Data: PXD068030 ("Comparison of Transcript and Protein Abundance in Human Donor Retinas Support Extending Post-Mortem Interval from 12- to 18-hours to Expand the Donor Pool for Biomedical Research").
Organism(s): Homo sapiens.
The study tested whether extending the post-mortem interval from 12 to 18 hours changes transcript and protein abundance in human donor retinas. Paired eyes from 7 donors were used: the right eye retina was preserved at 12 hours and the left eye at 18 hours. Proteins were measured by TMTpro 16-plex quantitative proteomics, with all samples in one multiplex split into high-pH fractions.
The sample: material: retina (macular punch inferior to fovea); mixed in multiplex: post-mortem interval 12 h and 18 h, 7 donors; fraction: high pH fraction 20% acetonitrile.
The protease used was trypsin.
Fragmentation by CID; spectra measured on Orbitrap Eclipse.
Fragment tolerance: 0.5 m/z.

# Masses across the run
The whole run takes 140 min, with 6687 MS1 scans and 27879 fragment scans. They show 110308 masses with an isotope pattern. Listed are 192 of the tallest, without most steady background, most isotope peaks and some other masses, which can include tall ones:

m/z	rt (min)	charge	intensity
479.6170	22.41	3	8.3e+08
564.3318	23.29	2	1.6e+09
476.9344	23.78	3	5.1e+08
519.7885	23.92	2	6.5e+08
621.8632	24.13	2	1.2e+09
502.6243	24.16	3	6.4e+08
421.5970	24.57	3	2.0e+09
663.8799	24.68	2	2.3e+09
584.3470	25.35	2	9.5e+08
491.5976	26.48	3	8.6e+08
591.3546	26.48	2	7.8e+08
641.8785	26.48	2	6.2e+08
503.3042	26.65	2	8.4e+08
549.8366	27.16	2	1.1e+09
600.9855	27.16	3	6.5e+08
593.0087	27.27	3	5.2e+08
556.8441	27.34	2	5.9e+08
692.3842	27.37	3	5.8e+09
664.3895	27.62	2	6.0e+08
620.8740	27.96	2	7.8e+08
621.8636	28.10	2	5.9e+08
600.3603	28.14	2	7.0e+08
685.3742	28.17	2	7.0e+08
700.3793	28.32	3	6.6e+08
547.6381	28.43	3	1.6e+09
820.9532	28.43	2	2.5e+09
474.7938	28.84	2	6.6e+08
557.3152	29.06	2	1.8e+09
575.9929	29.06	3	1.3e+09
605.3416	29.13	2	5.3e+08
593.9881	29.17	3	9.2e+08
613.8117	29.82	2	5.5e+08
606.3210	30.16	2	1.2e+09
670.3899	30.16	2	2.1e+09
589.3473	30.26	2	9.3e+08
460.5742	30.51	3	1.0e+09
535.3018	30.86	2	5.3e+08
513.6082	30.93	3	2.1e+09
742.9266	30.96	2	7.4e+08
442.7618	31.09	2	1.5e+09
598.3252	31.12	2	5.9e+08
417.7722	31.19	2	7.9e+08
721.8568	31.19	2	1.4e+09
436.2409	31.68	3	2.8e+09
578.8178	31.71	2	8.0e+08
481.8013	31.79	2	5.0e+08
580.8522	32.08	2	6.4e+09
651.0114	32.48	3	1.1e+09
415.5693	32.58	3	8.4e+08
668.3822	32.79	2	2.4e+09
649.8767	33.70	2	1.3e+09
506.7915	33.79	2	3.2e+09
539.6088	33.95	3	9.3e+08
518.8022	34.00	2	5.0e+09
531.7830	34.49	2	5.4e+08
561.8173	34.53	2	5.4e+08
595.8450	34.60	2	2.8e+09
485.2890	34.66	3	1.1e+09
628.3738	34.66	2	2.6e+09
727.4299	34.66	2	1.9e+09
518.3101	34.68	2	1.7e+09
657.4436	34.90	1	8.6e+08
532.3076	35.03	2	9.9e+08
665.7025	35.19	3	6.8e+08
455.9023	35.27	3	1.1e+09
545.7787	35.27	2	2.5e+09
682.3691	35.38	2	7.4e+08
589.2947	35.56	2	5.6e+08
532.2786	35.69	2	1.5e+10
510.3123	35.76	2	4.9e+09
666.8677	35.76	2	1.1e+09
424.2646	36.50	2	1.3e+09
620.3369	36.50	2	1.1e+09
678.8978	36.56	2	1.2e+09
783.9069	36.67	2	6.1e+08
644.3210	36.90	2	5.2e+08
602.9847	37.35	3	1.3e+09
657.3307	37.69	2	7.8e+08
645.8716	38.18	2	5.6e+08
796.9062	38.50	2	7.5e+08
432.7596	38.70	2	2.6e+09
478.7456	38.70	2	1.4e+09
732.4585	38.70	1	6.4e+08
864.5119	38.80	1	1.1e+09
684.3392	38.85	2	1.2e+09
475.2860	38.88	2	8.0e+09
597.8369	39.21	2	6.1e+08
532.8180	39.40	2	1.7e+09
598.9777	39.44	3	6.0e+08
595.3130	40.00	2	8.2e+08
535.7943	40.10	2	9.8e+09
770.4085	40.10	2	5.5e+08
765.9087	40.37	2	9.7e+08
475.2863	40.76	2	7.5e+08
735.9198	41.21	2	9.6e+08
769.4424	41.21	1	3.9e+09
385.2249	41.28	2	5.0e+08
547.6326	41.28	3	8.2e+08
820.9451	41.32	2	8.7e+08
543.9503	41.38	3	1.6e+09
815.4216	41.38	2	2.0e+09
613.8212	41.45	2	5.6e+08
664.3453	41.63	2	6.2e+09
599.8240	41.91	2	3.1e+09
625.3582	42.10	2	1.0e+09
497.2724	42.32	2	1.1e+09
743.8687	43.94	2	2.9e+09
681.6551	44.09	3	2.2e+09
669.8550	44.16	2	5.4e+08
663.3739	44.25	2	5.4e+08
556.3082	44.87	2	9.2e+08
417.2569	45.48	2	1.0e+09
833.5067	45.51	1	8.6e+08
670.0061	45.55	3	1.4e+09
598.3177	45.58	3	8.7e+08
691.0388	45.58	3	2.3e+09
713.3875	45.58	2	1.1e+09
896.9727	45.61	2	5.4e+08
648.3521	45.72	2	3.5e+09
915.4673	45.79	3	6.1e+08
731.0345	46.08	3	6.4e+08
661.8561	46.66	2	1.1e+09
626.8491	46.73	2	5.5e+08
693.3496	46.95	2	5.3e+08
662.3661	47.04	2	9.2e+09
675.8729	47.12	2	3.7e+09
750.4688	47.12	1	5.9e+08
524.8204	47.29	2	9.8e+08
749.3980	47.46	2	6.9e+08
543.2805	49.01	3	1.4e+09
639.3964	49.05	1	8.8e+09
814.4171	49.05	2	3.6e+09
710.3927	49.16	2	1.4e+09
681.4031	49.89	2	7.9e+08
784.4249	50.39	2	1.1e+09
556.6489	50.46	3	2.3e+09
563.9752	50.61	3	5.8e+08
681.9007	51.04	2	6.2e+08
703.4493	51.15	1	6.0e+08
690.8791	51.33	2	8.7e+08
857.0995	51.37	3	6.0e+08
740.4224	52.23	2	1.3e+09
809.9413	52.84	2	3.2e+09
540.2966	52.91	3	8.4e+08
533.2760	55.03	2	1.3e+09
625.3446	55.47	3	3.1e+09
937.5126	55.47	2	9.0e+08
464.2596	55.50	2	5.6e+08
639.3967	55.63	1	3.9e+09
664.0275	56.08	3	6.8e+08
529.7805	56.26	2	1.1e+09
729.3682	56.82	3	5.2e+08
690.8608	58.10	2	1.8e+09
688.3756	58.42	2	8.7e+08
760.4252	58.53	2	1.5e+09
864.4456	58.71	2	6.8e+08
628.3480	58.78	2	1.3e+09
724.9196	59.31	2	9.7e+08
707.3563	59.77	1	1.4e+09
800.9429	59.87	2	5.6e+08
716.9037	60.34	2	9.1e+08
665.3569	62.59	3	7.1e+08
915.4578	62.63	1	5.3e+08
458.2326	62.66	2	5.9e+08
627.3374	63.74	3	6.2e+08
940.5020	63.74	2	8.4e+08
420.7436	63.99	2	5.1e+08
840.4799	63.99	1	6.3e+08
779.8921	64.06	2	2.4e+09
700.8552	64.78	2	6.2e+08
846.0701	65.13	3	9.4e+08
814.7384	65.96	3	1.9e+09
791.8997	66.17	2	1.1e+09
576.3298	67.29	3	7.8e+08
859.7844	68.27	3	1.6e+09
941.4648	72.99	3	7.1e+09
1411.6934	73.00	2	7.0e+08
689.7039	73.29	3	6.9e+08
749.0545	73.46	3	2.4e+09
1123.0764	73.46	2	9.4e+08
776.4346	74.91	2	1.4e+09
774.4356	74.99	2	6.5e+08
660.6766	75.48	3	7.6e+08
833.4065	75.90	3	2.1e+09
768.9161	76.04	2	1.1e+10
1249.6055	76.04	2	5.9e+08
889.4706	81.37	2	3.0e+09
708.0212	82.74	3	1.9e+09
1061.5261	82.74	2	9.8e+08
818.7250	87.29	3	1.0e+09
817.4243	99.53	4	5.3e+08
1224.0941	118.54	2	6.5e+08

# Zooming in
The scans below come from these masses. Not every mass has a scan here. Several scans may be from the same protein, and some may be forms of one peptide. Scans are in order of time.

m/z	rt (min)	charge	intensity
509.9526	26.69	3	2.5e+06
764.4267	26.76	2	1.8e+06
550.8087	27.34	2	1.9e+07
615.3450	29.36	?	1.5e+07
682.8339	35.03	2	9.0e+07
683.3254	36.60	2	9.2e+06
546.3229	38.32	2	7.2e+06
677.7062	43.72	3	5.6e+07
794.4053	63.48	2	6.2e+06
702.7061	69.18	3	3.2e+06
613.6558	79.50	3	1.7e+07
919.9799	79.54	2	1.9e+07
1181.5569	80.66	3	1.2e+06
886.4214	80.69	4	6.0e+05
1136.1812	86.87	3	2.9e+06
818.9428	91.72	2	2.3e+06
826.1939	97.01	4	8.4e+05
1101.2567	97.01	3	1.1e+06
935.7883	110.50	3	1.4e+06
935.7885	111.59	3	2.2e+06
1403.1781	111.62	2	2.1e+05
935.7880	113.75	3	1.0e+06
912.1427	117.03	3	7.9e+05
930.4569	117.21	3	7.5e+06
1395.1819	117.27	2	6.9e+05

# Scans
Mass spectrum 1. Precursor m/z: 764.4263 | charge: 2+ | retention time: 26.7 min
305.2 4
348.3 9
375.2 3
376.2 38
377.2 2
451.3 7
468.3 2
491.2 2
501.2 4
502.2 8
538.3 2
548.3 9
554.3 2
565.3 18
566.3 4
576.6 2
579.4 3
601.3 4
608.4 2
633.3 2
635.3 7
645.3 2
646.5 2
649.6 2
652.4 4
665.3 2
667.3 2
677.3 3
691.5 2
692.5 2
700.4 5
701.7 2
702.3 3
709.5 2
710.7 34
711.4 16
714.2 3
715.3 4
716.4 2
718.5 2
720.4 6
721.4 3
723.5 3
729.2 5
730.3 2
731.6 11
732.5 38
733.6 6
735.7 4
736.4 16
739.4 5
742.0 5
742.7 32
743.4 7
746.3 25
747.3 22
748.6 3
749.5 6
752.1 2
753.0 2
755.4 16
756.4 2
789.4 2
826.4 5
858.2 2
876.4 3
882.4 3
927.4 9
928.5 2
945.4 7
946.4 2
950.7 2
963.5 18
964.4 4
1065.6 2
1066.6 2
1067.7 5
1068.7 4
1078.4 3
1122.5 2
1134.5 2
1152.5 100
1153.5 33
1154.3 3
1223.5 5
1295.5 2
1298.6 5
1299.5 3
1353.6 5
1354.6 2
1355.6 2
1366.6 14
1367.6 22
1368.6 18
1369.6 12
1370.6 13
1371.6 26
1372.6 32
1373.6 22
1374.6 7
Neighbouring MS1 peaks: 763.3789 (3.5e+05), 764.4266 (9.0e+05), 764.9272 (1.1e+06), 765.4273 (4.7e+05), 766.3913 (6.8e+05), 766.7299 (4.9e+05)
Proposed sequence: (tmtpro)-APQTSSSPPPVR - 0.99
Ions assigned:
m/z 348.3: a1
m/z 376.2: b1
m/z 377.2: b1 iso1
m/z 451.3: y4-17
m/z 468.3: y4
m/z 548.3: y5-17
m/z 565.3: y5
m/z 566.3: y5 iso1
m/z 601.3: b3
m/z 635.3: y6-17
m/z 652.4: y6
m/z 702.3: b4
m/z 739.4: y7
m/z 755.4: prec-18^2
m/z 789.4: b5
m/z 826.4: y8
m/z 876.4: b6
m/z 927.4: y9
m/z 928.5: y9 iso1
m/z 945.4: b7-18
m/z 963.5: b7
m/z 964.4: b7 iso1
m/z 1134.5: y11-18
m/z 1152.5: y11
m/z 1153.5: y11 iso1
m/z 1353.6: b11
m/z 1354.6: b11 iso1

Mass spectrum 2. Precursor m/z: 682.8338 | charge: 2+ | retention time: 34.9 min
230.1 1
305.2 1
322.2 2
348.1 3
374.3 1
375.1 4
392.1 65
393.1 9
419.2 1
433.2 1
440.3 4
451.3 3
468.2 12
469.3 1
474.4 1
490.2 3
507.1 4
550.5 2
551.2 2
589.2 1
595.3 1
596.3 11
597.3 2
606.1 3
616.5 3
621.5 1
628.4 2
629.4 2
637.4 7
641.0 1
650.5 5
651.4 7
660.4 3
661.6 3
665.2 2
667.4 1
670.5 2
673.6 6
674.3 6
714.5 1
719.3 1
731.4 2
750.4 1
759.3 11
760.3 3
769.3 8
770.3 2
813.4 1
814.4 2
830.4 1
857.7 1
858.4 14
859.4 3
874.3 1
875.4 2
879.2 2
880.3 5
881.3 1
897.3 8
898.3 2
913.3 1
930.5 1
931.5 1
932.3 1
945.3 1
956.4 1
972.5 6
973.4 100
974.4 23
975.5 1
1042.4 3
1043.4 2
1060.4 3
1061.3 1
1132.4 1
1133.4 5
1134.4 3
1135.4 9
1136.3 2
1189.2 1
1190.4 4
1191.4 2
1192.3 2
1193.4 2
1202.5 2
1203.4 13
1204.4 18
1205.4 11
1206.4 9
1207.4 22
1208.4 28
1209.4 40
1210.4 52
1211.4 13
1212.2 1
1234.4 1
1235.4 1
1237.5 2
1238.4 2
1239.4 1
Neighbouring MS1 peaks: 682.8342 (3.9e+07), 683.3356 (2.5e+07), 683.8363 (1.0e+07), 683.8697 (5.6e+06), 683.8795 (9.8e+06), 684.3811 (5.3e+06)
Proposed sequence: (tmtpro)-YQYVDC(cam)GR - 0.99
Ions assigned:
m/z 375.1: y3-17
m/z 392.1: y3
m/z 393.1: y3 iso1
m/z 440.3: a1
m/z 468.2: b1
m/z 469.3: b1 iso1
m/z 490.2: y4-17
m/z 507.1: y4
m/z 596.3: b2
m/z 597.3: b2 iso1
m/z 606.1: y5
m/z 759.3: b3
m/z 760.3: b3 iso1
m/z 769.3: y6
m/z 770.3: y6 iso1
m/z 858.4: b4
m/z 859.4: b4 iso1
m/z 880.3: y7-17
m/z 881.3: y7-17 iso1
m/z 897.3: y7
m/z 898.3: y7 iso1
m/z 973.4: b5
m/z 974.4: b5 iso1
m/z 1133.4: b6
m/z 1134.4: b6 iso1
m/z 1190.4: b7
m/z 1191.4: b7 iso1

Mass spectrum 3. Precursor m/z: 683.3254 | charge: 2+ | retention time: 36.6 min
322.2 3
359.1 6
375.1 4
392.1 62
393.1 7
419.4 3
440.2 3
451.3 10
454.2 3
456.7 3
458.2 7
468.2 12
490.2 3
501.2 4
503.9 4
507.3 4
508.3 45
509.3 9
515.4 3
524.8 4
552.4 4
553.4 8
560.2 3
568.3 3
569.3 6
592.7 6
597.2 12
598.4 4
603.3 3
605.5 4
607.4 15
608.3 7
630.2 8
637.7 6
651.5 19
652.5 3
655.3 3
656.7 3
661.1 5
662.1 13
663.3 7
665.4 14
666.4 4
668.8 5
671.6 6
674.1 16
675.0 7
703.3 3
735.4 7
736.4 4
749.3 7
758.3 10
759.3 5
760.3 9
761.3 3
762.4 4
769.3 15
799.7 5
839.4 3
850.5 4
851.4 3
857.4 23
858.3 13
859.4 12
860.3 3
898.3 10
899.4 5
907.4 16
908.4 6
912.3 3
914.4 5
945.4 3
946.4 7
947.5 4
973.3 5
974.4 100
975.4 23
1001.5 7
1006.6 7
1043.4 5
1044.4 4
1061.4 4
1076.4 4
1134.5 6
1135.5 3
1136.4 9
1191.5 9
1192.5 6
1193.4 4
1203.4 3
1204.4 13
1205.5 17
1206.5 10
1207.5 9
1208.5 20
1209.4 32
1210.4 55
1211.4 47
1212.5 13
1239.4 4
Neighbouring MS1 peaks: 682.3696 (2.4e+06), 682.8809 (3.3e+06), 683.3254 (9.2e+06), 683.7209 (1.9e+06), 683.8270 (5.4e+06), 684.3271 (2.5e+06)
Relative to scan 2, this peptide measures about 0.98 Da heavier. Recurring here: scan 2's b1, y3 and y6.
Proposed sequence: (tmtpro)-YQ(deam)YVDC(cam)GR - 0.99
Ions assigned:
m/z 375.1: y3-17
m/z 392.1: y3
m/z 393.1: y3 iso1
m/z 440.2: a1
m/z 468.2: b1
m/z 569.3: a2
m/z 597.2: b2
m/z 598.4: b2 iso1
m/z 760.3: b3
m/z 761.3: b3 iso1
m/z 769.3: y6
m/z 898.3: y7
m/z 899.4: y7 iso1
m/z 946.4: a5
m/z 974.4: b5
m/z 975.4: b5 iso1
m/z 1134.5: b6
m/z 1135.5: b6 iso1
m/z 1191.5: b7
m/z 1192.5: b7 iso1

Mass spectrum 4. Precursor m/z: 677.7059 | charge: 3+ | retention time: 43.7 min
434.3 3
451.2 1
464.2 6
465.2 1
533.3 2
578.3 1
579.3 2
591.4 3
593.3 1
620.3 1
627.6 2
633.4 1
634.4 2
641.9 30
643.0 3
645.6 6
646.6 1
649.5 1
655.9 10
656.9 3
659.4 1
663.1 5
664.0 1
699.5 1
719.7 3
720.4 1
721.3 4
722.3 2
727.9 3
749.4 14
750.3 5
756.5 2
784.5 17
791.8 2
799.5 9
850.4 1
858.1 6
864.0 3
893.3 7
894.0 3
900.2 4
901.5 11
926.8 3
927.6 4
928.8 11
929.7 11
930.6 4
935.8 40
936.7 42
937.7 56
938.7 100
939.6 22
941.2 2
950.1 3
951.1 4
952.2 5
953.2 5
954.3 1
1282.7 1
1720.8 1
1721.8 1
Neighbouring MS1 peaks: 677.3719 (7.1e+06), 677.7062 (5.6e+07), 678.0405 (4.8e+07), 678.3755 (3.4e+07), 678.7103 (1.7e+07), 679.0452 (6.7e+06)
Proposed sequence: (tmtpro)-EVTDK(tmtpro)EQEFAAR - 0.99
Ions assigned:
m/z 434.3: b1
m/z 464.2: y4
m/z 465.2: y4 iso1
m/z 533.3: b2
m/z 591.4: b5^2
m/z 641.9: y8^2
m/z 655.9: b6^2
m/z 721.3: y6
m/z 722.3: y6 iso1
m/z 749.4: b4
m/z 750.3: b4 iso1
m/z 784.5: b8^2
m/z 799.5: y11^2
m/z 850.4: y7
m/z 858.1: b9^2
m/z 893.3: b10^2
m/z 928.8: b11^2
m/z 1282.7: y8

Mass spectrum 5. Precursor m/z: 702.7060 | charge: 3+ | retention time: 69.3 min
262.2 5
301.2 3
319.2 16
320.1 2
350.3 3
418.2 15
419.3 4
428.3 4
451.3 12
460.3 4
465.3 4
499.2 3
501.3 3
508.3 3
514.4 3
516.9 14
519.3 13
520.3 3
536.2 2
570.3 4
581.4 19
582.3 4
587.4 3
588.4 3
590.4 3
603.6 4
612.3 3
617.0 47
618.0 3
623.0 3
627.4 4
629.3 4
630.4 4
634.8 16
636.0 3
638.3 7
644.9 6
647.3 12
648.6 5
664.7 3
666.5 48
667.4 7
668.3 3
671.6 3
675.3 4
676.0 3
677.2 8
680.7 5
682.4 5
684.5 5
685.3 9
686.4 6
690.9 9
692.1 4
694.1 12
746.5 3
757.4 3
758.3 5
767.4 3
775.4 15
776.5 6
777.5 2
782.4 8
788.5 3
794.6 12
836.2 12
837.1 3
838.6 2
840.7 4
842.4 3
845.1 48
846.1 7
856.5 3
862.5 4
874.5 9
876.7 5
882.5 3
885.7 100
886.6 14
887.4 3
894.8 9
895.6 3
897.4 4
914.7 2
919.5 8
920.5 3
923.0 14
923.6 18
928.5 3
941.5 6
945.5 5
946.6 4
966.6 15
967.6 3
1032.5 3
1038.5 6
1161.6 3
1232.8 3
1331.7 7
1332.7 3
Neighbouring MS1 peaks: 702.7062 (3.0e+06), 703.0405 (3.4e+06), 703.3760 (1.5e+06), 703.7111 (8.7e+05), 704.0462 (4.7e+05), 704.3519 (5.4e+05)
Proposed sequence: (tmtpro)-ELDAEGLEAVQQTVGSR - 0.99
Ions assigned:
m/z 262.2: y2
m/z 301.2: y3-18
m/z 319.2: y3
m/z 418.2: y4
m/z 419.3: y4 iso1
m/z 501.3: y5-18
m/z 516.9: b7^2
m/z 519.3: y5
m/z 520.3: y5 iso1
m/z 581.4: b8^2
m/z 617.0: b9^2
m/z 623.0: y12^2
m/z 629.3: y6-18
m/z 647.3: y6
m/z 666.5: b10^2
m/z 757.4: y7-18
m/z 758.3: y7-17
m/z 775.4: y7
m/z 776.5: y7 iso1
m/z 794.6: b12^2
m/z 845.1: b13^2
m/z 862.5: b5
m/z 874.5: y8
m/z 885.7: b14-18^2
m/z 894.8: b14^2
m/z 919.5: b6
m/z 920.5: b6 iso1
m/z 923.0: b15^2
m/z 945.5: y9
m/z 946.6: y9 iso1
m/z 966.6: b16^2
m/z 1161.6: b8
m/z 1232.8: b9
m/z 1331.7: b10
m/z 1332.7: b10 iso1

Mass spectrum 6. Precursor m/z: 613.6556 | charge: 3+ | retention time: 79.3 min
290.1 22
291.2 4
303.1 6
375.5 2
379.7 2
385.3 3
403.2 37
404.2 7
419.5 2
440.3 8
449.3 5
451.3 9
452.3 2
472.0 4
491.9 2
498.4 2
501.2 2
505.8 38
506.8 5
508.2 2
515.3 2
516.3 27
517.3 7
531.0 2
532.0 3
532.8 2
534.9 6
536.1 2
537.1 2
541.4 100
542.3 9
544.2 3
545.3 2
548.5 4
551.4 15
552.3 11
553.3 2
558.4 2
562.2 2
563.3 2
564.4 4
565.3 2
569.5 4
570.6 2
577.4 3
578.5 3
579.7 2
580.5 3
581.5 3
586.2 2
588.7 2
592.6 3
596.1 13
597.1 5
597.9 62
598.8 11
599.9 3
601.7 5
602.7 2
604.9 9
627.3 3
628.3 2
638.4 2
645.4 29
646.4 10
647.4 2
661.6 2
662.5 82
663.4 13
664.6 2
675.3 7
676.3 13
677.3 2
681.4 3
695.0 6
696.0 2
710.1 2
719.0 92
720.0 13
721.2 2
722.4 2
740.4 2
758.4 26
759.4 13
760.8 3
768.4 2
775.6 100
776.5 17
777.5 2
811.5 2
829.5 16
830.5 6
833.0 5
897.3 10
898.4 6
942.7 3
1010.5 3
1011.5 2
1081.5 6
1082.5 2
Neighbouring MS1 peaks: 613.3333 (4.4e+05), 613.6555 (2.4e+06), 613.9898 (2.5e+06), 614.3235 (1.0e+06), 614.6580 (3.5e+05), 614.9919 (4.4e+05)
Proposed sequence: (tmtpro)-DC(cam)TSELALELIDR - 0.99
Ions assigned:
m/z 290.1: y2
m/z 385.3: y3-18
m/z 403.2: y3
m/z 404.2: y3 iso1
m/z 505.8: b6^2
m/z 516.3: y4
m/z 517.3: y4 iso1
m/z 541.4: b7^2
m/z 597.9: b8^2
m/z 627.3: y5-18
m/z 628.3: y5-18 iso1
m/z 645.4: y5
m/z 646.4: y5 iso1
m/z 662.5: b9^2
m/z 681.4: b3
m/z 719.0: b10^2
m/z 758.4: y6
m/z 759.4: y6 iso1
m/z 768.4: b4
m/z 775.6: b11^2
m/z 829.5: y7
m/z 830.5: y7 iso1
m/z 897.3: b5
m/z 898.4: b5 iso1
m/z 1010.5: b6
m/z 1011.5: b6 iso1
m/z 1081.5: b7
m/z 1082.5: b7 iso1

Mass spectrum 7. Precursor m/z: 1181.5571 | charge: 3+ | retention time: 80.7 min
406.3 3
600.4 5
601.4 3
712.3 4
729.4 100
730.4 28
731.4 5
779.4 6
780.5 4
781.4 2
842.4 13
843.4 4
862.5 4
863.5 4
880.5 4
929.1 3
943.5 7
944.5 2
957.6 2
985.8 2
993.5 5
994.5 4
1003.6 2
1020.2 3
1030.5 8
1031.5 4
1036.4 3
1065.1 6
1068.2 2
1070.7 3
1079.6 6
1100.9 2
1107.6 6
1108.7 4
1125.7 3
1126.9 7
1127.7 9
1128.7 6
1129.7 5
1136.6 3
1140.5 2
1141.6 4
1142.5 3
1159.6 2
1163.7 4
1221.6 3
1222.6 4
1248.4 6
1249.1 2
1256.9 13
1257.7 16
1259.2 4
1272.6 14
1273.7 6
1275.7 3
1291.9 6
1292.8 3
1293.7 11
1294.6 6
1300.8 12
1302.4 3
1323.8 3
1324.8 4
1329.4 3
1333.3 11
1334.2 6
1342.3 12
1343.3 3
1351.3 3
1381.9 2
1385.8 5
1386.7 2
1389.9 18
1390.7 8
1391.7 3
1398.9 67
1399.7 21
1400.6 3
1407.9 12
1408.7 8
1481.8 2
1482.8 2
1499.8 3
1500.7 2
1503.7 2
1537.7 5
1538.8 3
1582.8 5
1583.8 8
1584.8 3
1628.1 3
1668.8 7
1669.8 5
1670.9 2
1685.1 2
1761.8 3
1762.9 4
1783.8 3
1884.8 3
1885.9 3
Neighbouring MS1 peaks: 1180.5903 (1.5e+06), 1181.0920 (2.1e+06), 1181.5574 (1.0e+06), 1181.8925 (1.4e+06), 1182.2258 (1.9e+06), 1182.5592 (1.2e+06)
Proposed sequence: (tmtpro)-TPDDFLNSVDEMDTGDTINQSTLPSQQNR - 0.99
Ions assigned:
m/z 406.3: b1
m/z 600.4: b3-18
m/z 712.3: y6-17
m/z 729.4: y6
m/z 730.4: y6 iso1
m/z 842.4: y7
m/z 843.4: y7 iso1
m/z 862.5: b5-18
m/z 943.5: y8
m/z 944.5: y8 iso1
m/z 993.5: b6
m/z 1003.6: y18^2
m/z 1030.5: y9
m/z 1031.5: y9 iso1
m/z 1068.2: y19^2
m/z 1107.6: b7
m/z 1108.7: b7 iso1
m/z 1141.6: y10-17
m/z 1142.5: y10-17 iso1
m/z 1256.9: b20^2
m/z 1272.6: y11
m/z 1273.7: y11 iso1
m/z 1293.7: b9
m/z 1294.6: b9 iso1
m/z 1300.8: b21^2
m/z 1342.3: b22-18^2
m/z 1385.8: y12
m/z 1386.7: y12 iso1
m/z 1398.9: b23-18^2
m/z 1407.9: b23^2
m/z 1499.8: b25^2
m/z 1537.7: b11
m/z 1538.8: b11 iso1
m/z 1583.8: y14-18
m/z 1668.8: b12
m/z 1669.8: b12 iso1
m/z 1783.8: b13
m/z 1884.8: b14
m/z 1885.9: b14 iso1

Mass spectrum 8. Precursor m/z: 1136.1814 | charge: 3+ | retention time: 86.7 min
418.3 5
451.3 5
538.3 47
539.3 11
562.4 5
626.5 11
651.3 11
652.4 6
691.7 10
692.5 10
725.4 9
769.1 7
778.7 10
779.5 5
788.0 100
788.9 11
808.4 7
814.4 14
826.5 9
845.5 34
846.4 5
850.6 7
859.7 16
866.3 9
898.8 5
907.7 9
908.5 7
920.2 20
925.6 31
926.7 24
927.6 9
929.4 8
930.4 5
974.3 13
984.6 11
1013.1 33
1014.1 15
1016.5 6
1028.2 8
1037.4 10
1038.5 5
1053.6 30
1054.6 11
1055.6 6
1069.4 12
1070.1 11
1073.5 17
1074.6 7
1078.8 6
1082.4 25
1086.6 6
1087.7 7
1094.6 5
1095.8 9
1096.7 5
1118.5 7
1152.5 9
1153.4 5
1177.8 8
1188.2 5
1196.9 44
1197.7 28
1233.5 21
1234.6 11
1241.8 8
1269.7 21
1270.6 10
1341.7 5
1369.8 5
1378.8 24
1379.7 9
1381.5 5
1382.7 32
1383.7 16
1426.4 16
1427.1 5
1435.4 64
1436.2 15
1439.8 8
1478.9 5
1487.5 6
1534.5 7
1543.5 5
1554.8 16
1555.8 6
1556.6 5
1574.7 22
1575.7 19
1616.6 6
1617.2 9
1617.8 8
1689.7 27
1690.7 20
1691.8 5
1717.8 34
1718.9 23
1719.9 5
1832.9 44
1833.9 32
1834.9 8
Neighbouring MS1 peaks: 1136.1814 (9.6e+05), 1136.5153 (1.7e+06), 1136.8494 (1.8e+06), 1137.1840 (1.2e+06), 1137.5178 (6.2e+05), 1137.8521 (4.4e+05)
Proposed sequence: (tmtpro)-LGSYTVQSELGDYDPDEC(cam)GSDYISEFR - 0.99
Ions assigned:
m/z 418.3: b1
m/z 451.3: y3
m/z 538.3: y4
m/z 539.3: y4 iso1
m/z 562.4: b3
m/z 651.3: y5
m/z 652.4: y5 iso1
m/z 725.4: b4
m/z 788.0: y13^2
m/z 808.4: b5-18
m/z 814.4: y6
m/z 826.5: b5
m/z 845.5: y14^2
m/z 850.6: b13-18^2
m/z 859.7: b13^2
m/z 925.6: b6
m/z 929.4: y7
m/z 930.4: y7 iso1
m/z 984.6: y16^2
m/z 1013.1: y17^2
m/z 1016.5: y8
m/z 1053.6: b7
m/z 1054.6: b7 iso1
m/z 1069.4: y18^2
m/z 1073.5: y9
m/z 1074.6: y9 iso1
m/z 1087.7: b17^2
m/z 1177.8: y20^2
m/z 1233.5: y10
m/z 1234.6: y10 iso1
m/z 1241.8: y21^2
m/z 1269.7: b9
m/z 1270.6: b9 iso1
m/z 1341.7: y23^2
m/z 1378.8: b22^2
m/z 1382.7: b10
m/z 1383.7: b10 iso1
m/z 1435.4: b23^2
m/z 1439.8: b11
m/z 1478.9: b24^2
m/z 1554.8: b12
m/z 1555.8: b12 iso1
m/z 1574.7: y13
m/z 1575.7: y13 iso1
m/z 1617.2: b26^2
m/z 1689.7: y14
m/z 1690.7: y14 iso1
m/z 1717.8: b13
m/z 1718.9: b13 iso1
m/z 1832.9: b14
m/z 1833.9: b14 iso1

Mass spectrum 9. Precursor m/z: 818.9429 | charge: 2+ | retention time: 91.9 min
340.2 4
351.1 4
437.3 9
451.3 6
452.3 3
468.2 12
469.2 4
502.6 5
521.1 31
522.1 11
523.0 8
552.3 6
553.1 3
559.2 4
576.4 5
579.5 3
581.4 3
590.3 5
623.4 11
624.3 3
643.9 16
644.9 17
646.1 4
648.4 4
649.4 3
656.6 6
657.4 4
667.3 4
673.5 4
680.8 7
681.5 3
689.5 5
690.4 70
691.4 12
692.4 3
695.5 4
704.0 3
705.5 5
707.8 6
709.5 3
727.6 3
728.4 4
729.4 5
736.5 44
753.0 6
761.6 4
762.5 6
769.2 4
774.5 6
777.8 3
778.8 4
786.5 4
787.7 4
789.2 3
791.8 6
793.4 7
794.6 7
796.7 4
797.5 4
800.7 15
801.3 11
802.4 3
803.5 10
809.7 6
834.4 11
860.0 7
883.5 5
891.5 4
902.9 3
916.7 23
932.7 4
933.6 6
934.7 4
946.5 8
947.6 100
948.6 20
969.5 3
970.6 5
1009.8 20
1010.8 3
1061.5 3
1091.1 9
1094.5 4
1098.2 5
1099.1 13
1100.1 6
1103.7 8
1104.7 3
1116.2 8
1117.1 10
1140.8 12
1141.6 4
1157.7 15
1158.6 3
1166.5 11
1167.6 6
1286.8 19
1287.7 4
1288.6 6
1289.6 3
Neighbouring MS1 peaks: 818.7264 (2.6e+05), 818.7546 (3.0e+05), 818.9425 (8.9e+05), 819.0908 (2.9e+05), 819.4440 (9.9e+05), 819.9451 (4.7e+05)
Proposed sequence: (tmtpro)-SLAEELPLEQGF - 0.99
Ions assigned:
m/z 351.1: y3
m/z 576.4: b3
m/z 690.4: y6
m/z 691.4: y6 iso1
m/z 705.5: b4
m/z 803.5: y7
m/z 834.4: b5
m/z 947.6: b6
m/z 948.6: b6 iso1
m/z 1061.5: y9
m/z 1157.7: b8
m/z 1158.6: b8 iso1
m/z 1286.8: b9
m/z 1287.7: b9 iso1

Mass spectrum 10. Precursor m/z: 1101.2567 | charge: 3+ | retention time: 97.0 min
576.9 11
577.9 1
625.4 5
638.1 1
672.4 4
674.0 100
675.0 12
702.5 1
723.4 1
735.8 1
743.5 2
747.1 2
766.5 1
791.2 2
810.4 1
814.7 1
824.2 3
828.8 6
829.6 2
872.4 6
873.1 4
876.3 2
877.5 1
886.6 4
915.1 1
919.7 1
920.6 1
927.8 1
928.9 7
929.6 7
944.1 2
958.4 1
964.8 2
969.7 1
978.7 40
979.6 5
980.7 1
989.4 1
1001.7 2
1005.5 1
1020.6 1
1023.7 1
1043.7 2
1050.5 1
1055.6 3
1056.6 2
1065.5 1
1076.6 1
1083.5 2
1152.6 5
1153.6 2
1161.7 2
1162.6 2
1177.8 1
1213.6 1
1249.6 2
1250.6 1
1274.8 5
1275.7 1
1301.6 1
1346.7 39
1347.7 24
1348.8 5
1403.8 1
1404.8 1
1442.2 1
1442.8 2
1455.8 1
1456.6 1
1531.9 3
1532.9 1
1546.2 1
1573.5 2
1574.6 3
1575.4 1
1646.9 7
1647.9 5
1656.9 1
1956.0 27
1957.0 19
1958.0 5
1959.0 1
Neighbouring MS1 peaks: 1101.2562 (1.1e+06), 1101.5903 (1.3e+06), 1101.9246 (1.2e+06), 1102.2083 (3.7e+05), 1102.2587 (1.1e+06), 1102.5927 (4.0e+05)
Proposed sequence: (tmtpro)-TLDGELDLLEQDPLVPPPPSQAPLSAER - 0.90
Ions assigned:
m/z 576.9: y11^2
m/z 625.4: y12^2
m/z 672.4: y6
m/z 674.0: y13^2
m/z 824.2: b12^2
m/z 872.4: b13^2
m/z 978.7: b15^2
m/z 1055.6: y10
m/z 1056.6: y10 iso1
m/z 1152.6: y11
m/z 1153.6: y11 iso1
m/z 1274.8: b9
m/z 1275.7: b9 iso1
m/z 1346.7: y13
m/z 1347.7: y13 iso1
m/z 1531.9: b11
m/z 1532.9: b11 iso1
m/z 1646.9: b12
m/z 1647.9: b12 iso1
m/z 1956.0: b15
m/z 1957.0: b15 iso1

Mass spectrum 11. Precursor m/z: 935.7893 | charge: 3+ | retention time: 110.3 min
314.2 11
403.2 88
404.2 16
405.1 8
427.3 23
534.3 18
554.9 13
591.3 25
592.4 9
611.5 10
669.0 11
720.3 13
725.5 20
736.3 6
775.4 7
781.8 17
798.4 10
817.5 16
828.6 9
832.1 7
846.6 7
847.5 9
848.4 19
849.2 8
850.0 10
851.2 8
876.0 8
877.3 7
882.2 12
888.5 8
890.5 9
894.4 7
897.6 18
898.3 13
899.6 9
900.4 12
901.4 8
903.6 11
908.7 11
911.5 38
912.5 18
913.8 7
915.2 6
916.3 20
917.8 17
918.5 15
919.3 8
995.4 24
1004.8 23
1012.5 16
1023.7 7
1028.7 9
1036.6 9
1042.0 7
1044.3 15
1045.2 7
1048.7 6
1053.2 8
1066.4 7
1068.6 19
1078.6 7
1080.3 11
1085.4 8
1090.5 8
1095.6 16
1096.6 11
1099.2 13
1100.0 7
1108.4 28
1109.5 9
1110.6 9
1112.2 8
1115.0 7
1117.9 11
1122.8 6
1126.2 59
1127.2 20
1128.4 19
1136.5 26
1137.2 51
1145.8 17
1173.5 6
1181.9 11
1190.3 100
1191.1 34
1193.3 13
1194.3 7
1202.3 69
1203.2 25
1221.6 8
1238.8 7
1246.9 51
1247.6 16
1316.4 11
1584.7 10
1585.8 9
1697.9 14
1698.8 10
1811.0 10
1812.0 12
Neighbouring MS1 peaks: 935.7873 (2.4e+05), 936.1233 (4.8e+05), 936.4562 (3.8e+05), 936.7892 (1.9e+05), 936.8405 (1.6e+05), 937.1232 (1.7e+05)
Proposed sequence: (ac)-ASLLQDQLTTDQDLLLM(ox)QEGMPMR - 0.99
Ions assigned:
m/z 314.2: b3
m/z 403.2: y3
m/z 404.2: y3 iso1
m/z 427.3: b4
m/z 534.3: y4
m/z 554.9: y9^2
m/z 591.3: y5
m/z 592.4: y5 iso1
m/z 611.5: y10^2
m/z 720.3: y6
m/z 725.5: y12^2
m/z 736.3: b13^2
m/z 798.4: b7
m/z 848.4: y7
m/z 888.5: y15-18^2
m/z 894.4: b8-17
m/z 897.6: y15^2
m/z 911.5: b8
m/z 912.5: b8 iso1
m/z 995.4: y8
m/z 1004.8: y17^2
m/z 1012.5: b9
m/z 1068.6: y18^2
m/z 1090.5: y9-18
m/z 1095.6: b10-18
m/z 1099.2: b19-18^2
m/z 1108.4: y9 or b19^2
m/z 1126.2: y19^2
m/z 1136.5: b20^2
m/z 1190.3: y20^2
m/z 1193.3: b21-18^2
m/z 1202.3: b21^2
m/z 1221.6: y10
m/z 1246.9: y21^2
m/z 1316.4: b23^2
m/z 1584.7: b14
m/z 1585.8: b14 iso1
m/z 1697.9: b15
m/z 1698.8: b15 iso1
m/z 1811.0: b16
m/z 1812.0: b16 iso1

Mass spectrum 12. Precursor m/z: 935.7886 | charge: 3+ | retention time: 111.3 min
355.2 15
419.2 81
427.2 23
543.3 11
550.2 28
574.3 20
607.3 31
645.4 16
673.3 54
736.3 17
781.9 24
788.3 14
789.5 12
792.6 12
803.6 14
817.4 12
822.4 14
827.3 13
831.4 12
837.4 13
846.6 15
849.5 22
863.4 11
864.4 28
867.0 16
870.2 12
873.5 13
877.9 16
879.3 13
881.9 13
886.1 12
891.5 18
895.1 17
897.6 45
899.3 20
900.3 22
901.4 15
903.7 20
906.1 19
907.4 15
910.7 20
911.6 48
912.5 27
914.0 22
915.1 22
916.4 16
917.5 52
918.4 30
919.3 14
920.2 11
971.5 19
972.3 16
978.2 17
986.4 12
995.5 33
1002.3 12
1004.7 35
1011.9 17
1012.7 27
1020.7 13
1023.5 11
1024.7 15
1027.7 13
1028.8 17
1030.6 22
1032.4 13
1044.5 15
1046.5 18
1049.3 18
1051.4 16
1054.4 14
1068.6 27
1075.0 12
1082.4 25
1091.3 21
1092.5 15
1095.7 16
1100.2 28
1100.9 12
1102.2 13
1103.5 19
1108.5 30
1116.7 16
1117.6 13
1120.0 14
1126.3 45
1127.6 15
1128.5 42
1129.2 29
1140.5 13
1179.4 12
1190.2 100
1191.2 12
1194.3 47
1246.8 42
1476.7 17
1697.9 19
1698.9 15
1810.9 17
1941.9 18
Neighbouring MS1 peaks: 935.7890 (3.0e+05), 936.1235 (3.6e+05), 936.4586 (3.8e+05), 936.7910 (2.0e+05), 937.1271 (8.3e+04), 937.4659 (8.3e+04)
Same precursor as scan 11. A modification may sit on another residue here, which would move the fragments between the two sites. The peaks in common include scan 11's b16, y8, y15^2, y17^2, y18^2, y19^2, y20^2 and y21^2.
Proposed sequence: (ac)-ASLLQDQLTTDQDLLLMQEGMPM(ox)R - 0.98
Ions assigned:
m/z 419.2: y3
m/z 427.2: b4
m/z 550.2: y4
m/z 607.3: y5
m/z 736.3: y6
m/z 849.5: b15^2
m/z 864.4: y7
m/z 897.6: y15^2
m/z 906.1: b16^2
m/z 911.6: b8
m/z 912.5: b8 iso1
m/z 971.5: b17^2
m/z 995.5: y8
m/z 1004.7: y17^2
m/z 1012.7: b9
m/z 1068.6: y18^2
m/z 1095.7: b10-18
m/z 1100.2: b19^2
m/z 1108.5: y9
m/z 1126.3: y19^2
m/z 1128.5: b20^2
m/z 1190.2: y20^2
m/z 1194.3: b21^2
m/z 1246.8: y21^2
m/z 1697.9: b15
m/z 1698.9: b15 iso1
m/z 1810.9: b16
m/z 1941.9: b17

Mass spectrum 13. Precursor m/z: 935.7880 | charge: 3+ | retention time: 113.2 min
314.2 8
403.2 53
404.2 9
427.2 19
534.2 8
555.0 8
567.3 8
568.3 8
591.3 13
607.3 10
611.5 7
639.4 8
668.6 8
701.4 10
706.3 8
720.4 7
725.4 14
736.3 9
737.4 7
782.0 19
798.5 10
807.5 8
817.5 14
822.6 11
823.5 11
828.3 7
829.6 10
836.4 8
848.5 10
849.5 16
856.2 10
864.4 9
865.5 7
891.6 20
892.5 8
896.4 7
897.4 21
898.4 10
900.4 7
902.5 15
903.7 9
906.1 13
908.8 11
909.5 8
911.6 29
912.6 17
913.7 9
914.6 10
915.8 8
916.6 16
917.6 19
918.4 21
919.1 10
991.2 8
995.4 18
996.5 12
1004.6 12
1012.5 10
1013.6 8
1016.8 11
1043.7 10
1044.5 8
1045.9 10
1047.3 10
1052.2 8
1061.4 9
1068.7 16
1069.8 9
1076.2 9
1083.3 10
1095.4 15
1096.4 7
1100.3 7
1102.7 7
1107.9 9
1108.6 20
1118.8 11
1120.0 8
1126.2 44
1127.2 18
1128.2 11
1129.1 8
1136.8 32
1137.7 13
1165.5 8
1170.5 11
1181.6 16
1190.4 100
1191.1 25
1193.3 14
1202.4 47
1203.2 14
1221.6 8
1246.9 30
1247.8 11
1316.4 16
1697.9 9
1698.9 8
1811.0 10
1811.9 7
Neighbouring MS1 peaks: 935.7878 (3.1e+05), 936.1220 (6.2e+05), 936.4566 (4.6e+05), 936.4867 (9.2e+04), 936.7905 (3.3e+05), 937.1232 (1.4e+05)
Same precursor as scan 12, but 2 min later. A modification may sit on another residue here, which would move the fragments between the two sites. Shared peaks include scan 12's y8, y9, y15^2, y17^2, y18^2, y19^2, y20^2 and y21^2.
Proposed sequence: (ac)-ASLLQDQLTTDQDLLLM(ox)QEGMPMR - 0.98
Ions assigned:
m/z 314.2: b3
m/z 403.2: y3
m/z 404.2: y3 iso1
m/z 427.2: b4
m/z 534.2: y4
m/z 555.0: y9^2
m/z 591.3: y5
m/z 611.5: y10^2
m/z 720.4: y6
m/z 725.4: y12^2
m/z 736.3: b13^2
m/z 798.5: b7
m/z 848.5: y7
m/z 849.5: b15^2
m/z 897.4: y15^2
m/z 906.1: b16^2
m/z 911.6: b8
m/z 912.6: b8 iso1
m/z 995.4: y8
m/z 996.5: y8 iso1
m/z 1004.6: y17^2
m/z 1012.5: b9
m/z 1013.6: b9 iso1
m/z 1043.7: b18^2
m/z 1068.7: y18^2
m/z 1107.9: b19^2
m/z 1108.6: y9
m/z 1126.2: y19^2
m/z 1136.8: b20^2
m/z 1190.4: y20^2
m/z 1193.3: b21-18^2
m/z 1202.4: b21^2
m/z 1221.6: y10
m/z 1246.9: y21^2
m/z 1316.4: b23^2
m/z 1697.9: b15
m/z 1698.9: b15 iso1
m/z 1811.0: b16
m/z 1811.9: b16 iso1

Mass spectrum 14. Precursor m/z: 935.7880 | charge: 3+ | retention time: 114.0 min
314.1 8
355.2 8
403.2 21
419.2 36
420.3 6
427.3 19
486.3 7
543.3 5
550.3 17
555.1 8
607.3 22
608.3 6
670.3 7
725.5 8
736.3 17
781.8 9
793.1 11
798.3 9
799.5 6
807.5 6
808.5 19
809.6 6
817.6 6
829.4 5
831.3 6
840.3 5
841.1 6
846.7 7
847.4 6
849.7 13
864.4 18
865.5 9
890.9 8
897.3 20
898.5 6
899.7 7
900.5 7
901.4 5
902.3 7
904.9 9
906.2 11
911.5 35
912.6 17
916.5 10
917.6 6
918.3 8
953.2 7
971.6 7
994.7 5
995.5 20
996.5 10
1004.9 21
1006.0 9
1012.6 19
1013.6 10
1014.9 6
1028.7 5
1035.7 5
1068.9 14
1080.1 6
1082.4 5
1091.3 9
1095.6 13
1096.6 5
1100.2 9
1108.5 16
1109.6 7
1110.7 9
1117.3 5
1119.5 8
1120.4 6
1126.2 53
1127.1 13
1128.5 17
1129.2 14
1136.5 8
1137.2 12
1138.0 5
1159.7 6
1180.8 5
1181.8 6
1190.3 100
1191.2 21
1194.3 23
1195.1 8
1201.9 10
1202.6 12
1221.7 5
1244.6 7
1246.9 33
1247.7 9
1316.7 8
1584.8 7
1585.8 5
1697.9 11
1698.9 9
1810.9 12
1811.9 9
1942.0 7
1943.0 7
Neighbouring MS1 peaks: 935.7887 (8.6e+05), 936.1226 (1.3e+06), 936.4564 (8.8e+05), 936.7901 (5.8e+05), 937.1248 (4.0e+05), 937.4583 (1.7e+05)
Same precursor as scan 13. A modification may sit on another residue here, which would move the fragments between the two sites. The peaks in common include scan 13's y9, y10, y12^2, y17^2, y18^2, y19^2, y20^2 and y21^2.
Proposed sequence: (ac)-ASLLQDQLTTDQDLLLMQEGMPM(ox)R - 0.80 / (ac)-ASLLQDQLTTDQDLLLMQEGM(ox)PMR - 0.15
Positional isomers that this scan does not fully resolve.
Ions assigned for the leading candidate:
m/z 314.1: b3
m/z 419.2: y3
m/z 420.3: y3 iso1
m/z 427.3: b4
m/z 550.3: y4
m/z 607.3: y5
m/z 608.3: y5 iso1
m/z 670.3: b6
m/z 725.5: y12^2
m/z 736.3: y6
m/z 793.1: b14^2
m/z 798.3: b7
m/z 849.7: b15^2
m/z 864.4: y7
m/z 865.5: y7 iso1
m/z 897.3: b16-18^2 or y15^2
m/z 906.2: b16^2
m/z 911.5: b8
m/z 912.6: b8 iso1
m/z 971.6: b17^2
m/z 995.5: y8 or b9-17
m/z 1004.9: y17^2
m/z 1012.6: b9
m/z 1013.6: b9 iso1
m/z 1035.7: b18^2
m/z 1068.9: y18^2
m/z 1095.6: b10-18
m/z 1100.2: b19^2
m/z 1108.5: y9
m/z 1109.6: y9 iso1
m/z 1126.2: y19^2
m/z 1128.5: b20^2
m/z 1190.3: y20^2
m/z 1194.3: b21^2
m/z 1221.7: y10
m/z 1246.9: y21^2
m/z 1584.8: b14
m/z 1585.8: b14 iso1
m/z 1697.9: b15
m/z 1698.9: b15 iso1
m/z 1810.9: b16
m/z 1811.9: b16 iso1
m/z 1942.0: b17
m/z 1943.0: b17 iso1

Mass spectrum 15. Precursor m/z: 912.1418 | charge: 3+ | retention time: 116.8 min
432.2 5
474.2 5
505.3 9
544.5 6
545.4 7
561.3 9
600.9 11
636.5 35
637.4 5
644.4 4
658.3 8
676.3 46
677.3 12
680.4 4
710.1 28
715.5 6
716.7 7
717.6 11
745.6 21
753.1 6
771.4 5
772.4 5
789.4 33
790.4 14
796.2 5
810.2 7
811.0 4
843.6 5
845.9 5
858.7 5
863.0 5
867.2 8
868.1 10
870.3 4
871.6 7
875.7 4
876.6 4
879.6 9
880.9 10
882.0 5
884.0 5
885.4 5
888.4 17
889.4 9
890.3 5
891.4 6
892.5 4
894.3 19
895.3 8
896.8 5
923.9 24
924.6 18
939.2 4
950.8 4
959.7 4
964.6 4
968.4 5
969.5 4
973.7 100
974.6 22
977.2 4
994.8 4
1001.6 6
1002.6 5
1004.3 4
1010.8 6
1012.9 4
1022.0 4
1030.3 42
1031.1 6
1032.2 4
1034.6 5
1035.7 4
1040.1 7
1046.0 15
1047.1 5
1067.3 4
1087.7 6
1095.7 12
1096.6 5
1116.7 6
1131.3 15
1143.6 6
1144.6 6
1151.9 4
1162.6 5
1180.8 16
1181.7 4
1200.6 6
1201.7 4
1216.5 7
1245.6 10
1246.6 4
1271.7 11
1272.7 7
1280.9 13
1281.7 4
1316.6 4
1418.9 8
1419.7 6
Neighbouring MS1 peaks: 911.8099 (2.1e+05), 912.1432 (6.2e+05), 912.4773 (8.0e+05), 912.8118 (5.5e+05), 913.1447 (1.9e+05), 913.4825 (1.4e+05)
Proposed sequence: (tmtpro)-SLPLQDELAFAEDLVLDEEGAR - 0.99
Ions assigned:
m/z 432.2: y4
m/z 505.3: b2
m/z 561.3: y5
m/z 600.9: b8^2
m/z 636.5: b9^2
m/z 658.3: y6-18
m/z 676.3: y6
m/z 677.3: y6 iso1
m/z 710.1: b10^2
m/z 715.5: b4
m/z 745.6: b11^2
m/z 771.4: y7-18
m/z 772.4: y7-17
m/z 789.4: y7
m/z 790.4: y7 iso1
m/z 843.6: b5
m/z 888.4: y8
m/z 889.4: y8 iso1
m/z 923.9: b14^2
m/z 973.7: b15^2
m/z 1001.6: y9
m/z 1002.6: y9 iso1
m/z 1030.3: b16^2
m/z 1200.6: b8
m/z 1201.7: b8 iso1
m/z 1245.6: y11
m/z 1246.6: y11 iso1
m/z 1271.7: b9
m/z 1272.7: b9 iso1
m/z 1280.9: b21^2
m/z 1316.6: y12
m/z 1418.9: b10
m/z 1419.7: b10 iso1

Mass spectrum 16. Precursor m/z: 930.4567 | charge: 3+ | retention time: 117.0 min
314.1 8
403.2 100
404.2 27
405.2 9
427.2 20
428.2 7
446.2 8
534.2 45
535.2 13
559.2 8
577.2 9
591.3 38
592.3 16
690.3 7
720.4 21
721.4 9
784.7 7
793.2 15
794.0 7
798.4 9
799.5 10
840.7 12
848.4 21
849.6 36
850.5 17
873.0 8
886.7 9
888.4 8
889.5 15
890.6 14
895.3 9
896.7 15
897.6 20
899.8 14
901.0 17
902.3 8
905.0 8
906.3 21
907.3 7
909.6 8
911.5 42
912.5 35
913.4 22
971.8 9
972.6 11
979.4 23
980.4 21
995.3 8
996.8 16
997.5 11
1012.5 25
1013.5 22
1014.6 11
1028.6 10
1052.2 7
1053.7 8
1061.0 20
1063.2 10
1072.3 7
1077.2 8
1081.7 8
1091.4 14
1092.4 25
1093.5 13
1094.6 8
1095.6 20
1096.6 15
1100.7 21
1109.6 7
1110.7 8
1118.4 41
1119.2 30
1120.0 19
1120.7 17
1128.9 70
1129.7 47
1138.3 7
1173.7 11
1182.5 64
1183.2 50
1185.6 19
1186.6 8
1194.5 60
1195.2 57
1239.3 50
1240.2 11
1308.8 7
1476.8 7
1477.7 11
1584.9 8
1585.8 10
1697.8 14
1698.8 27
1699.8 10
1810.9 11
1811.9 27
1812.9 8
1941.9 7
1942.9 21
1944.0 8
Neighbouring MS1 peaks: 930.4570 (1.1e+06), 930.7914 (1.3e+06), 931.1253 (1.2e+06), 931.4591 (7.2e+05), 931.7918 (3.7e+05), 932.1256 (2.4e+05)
Compared with scan 13, this peptide measures about 15.99 Da lighter. The peaks in common include scan 13's b15, b15^2, b16, y3, y4, y5, y6 and y7. Moved by the same mass, divided by the ion's charge: scan 13's b20^2 to 1128.9, b21^2 to 1194.5, y8 to 979.4, y9 to 1092.4, y15^2 to 889.5.
Proposed sequence: (ac)-ASLLQDQLTTDQDLLLMQEGMPMR - 0.99
Ions assigned:
m/z 314.1: b3
m/z 403.2: y3
m/z 404.2: y3 iso1
m/z 427.2: b4
m/z 428.2: b4 iso1
m/z 534.2: y4
m/z 535.2: y4 iso1
m/z 591.3: y5
m/z 592.3: y5 iso1
m/z 720.4: y6
m/z 721.4: y6 iso1
m/z 793.2: b14^2
m/z 798.4: b7
m/z 848.4: y7
m/z 849.6: b15^2
m/z 889.5: y15^2
m/z 911.5: b8
m/z 971.8: b17^2
m/z 979.4: y8
m/z 996.8: y17^2
m/z 1012.5: b9
m/z 1061.0: y18^2
m/z 1092.4: y9
m/z 1093.5: y9 iso1
m/z 1095.6: b10-18
m/z 1096.6: b10-18 iso1
m/z 1118.4: y19^2
m/z 1128.9: b20^2
m/z 1182.5: y20^2
m/z 1194.5: b21^2
m/z 1584.9: b14
m/z 1697.8: b15
m/z 1810.9: b16
m/z 1941.9: b17

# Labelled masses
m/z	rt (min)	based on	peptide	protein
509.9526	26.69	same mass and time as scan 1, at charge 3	(tmtpro)-APQTSSSPPPVR	SRRM1
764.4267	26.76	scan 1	(tmtpro)-APQTSSSPPPVR	SRRM1
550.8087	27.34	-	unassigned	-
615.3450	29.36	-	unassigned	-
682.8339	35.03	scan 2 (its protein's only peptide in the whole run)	(tmtpro)-YQYVDC(cam)GR	TMEM106B (rests on one peptide)
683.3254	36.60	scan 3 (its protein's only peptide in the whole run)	(tmtpro)-YQ(deam)YVDC(cam)GR	TMEM106B (rests on one peptide)
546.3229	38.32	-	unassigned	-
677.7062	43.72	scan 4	(tmtpro)-EVTDK(tmtpro)EQEFAAR	EPB41L3
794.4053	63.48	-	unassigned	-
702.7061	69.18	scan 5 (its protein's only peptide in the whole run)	(tmtpro)-ELDAEGLEAVQQTVGSR	CFAP410 (rests on one peptide)
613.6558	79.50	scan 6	(tmtpro)-DC(cam)TSELALELIDR	PLCD4
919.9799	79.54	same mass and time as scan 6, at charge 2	(tmtpro)-DC(cam)TSELALELIDR	PLCD4
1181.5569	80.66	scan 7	(tmtpro)-TPDDFLNSVDEMDTGDTINQSTLPSQQNR	YAP1
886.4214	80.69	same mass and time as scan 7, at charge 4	(tmtpro)-TPDDFLNSVDEMDTGDTINQSTLPSQQNR	YAP1
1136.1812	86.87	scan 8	(tmtpro)-LGSYTVQSELGDYDPDEC(cam)GSDYISEFR	EPB41L3
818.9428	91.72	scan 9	(tmtpro)-SLAEELPLEQGF	PLCD4
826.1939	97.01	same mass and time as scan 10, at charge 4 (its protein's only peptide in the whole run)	(tmtpro)-TLDGELDLLEQDPLVPPPPSQAPLSAER	STRIP2 (rests on one peptide)
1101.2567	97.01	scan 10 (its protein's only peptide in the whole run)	(tmtpro)-TLDGELDLLEQDPLVPPPPSQAPLSAER	STRIP2 (rests on one peptide)
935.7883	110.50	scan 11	(ac)-ASLLQDQLTTDQDLLLM(ox)QEGMPMR	PLCD4
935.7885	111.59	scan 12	(ac)-ASLLQDQLTTDQDLLLMQEGMPM(ox)R	PLCD4
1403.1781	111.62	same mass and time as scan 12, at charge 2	(ac)-ASLLQDQLTTDQDLLLMQEGMPM(ox)R	PLCD4
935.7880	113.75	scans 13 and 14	(ac)-ASLLQDQLTTDQDLLLM(ox)QEGMPMR	PLCD4
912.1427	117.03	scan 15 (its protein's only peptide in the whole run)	(tmtpro)-SLPLQDELAFAEDLVLDEEGAR	ESRRA (rests on one peptide)
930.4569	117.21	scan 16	(ac)-ASLLQDQLTTDQDLLLMQEGMPMR	PLCD4
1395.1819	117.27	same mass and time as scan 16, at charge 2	(ac)-ASLLQDQLTTDQDLLLMQEGMPMR	PLCD4

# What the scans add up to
- Scans 4 and 8: 2 peptides of Band 4.1-like protein 3 (EPB41L3, Q9Y2J2). These scans cover residues 61-72 and 228-254 of its 1087 residues.
- Scans 6, 9, 11, 12, 13, 14 and 16: 3 peptides of 1-phosphatidylinositol 4,5-bisphosphate phosphodiesterase delta-4 (PLCD4, Q9BRC7). These scans cover residues 2-25, 80-91 and 239-251 of its 762 residues.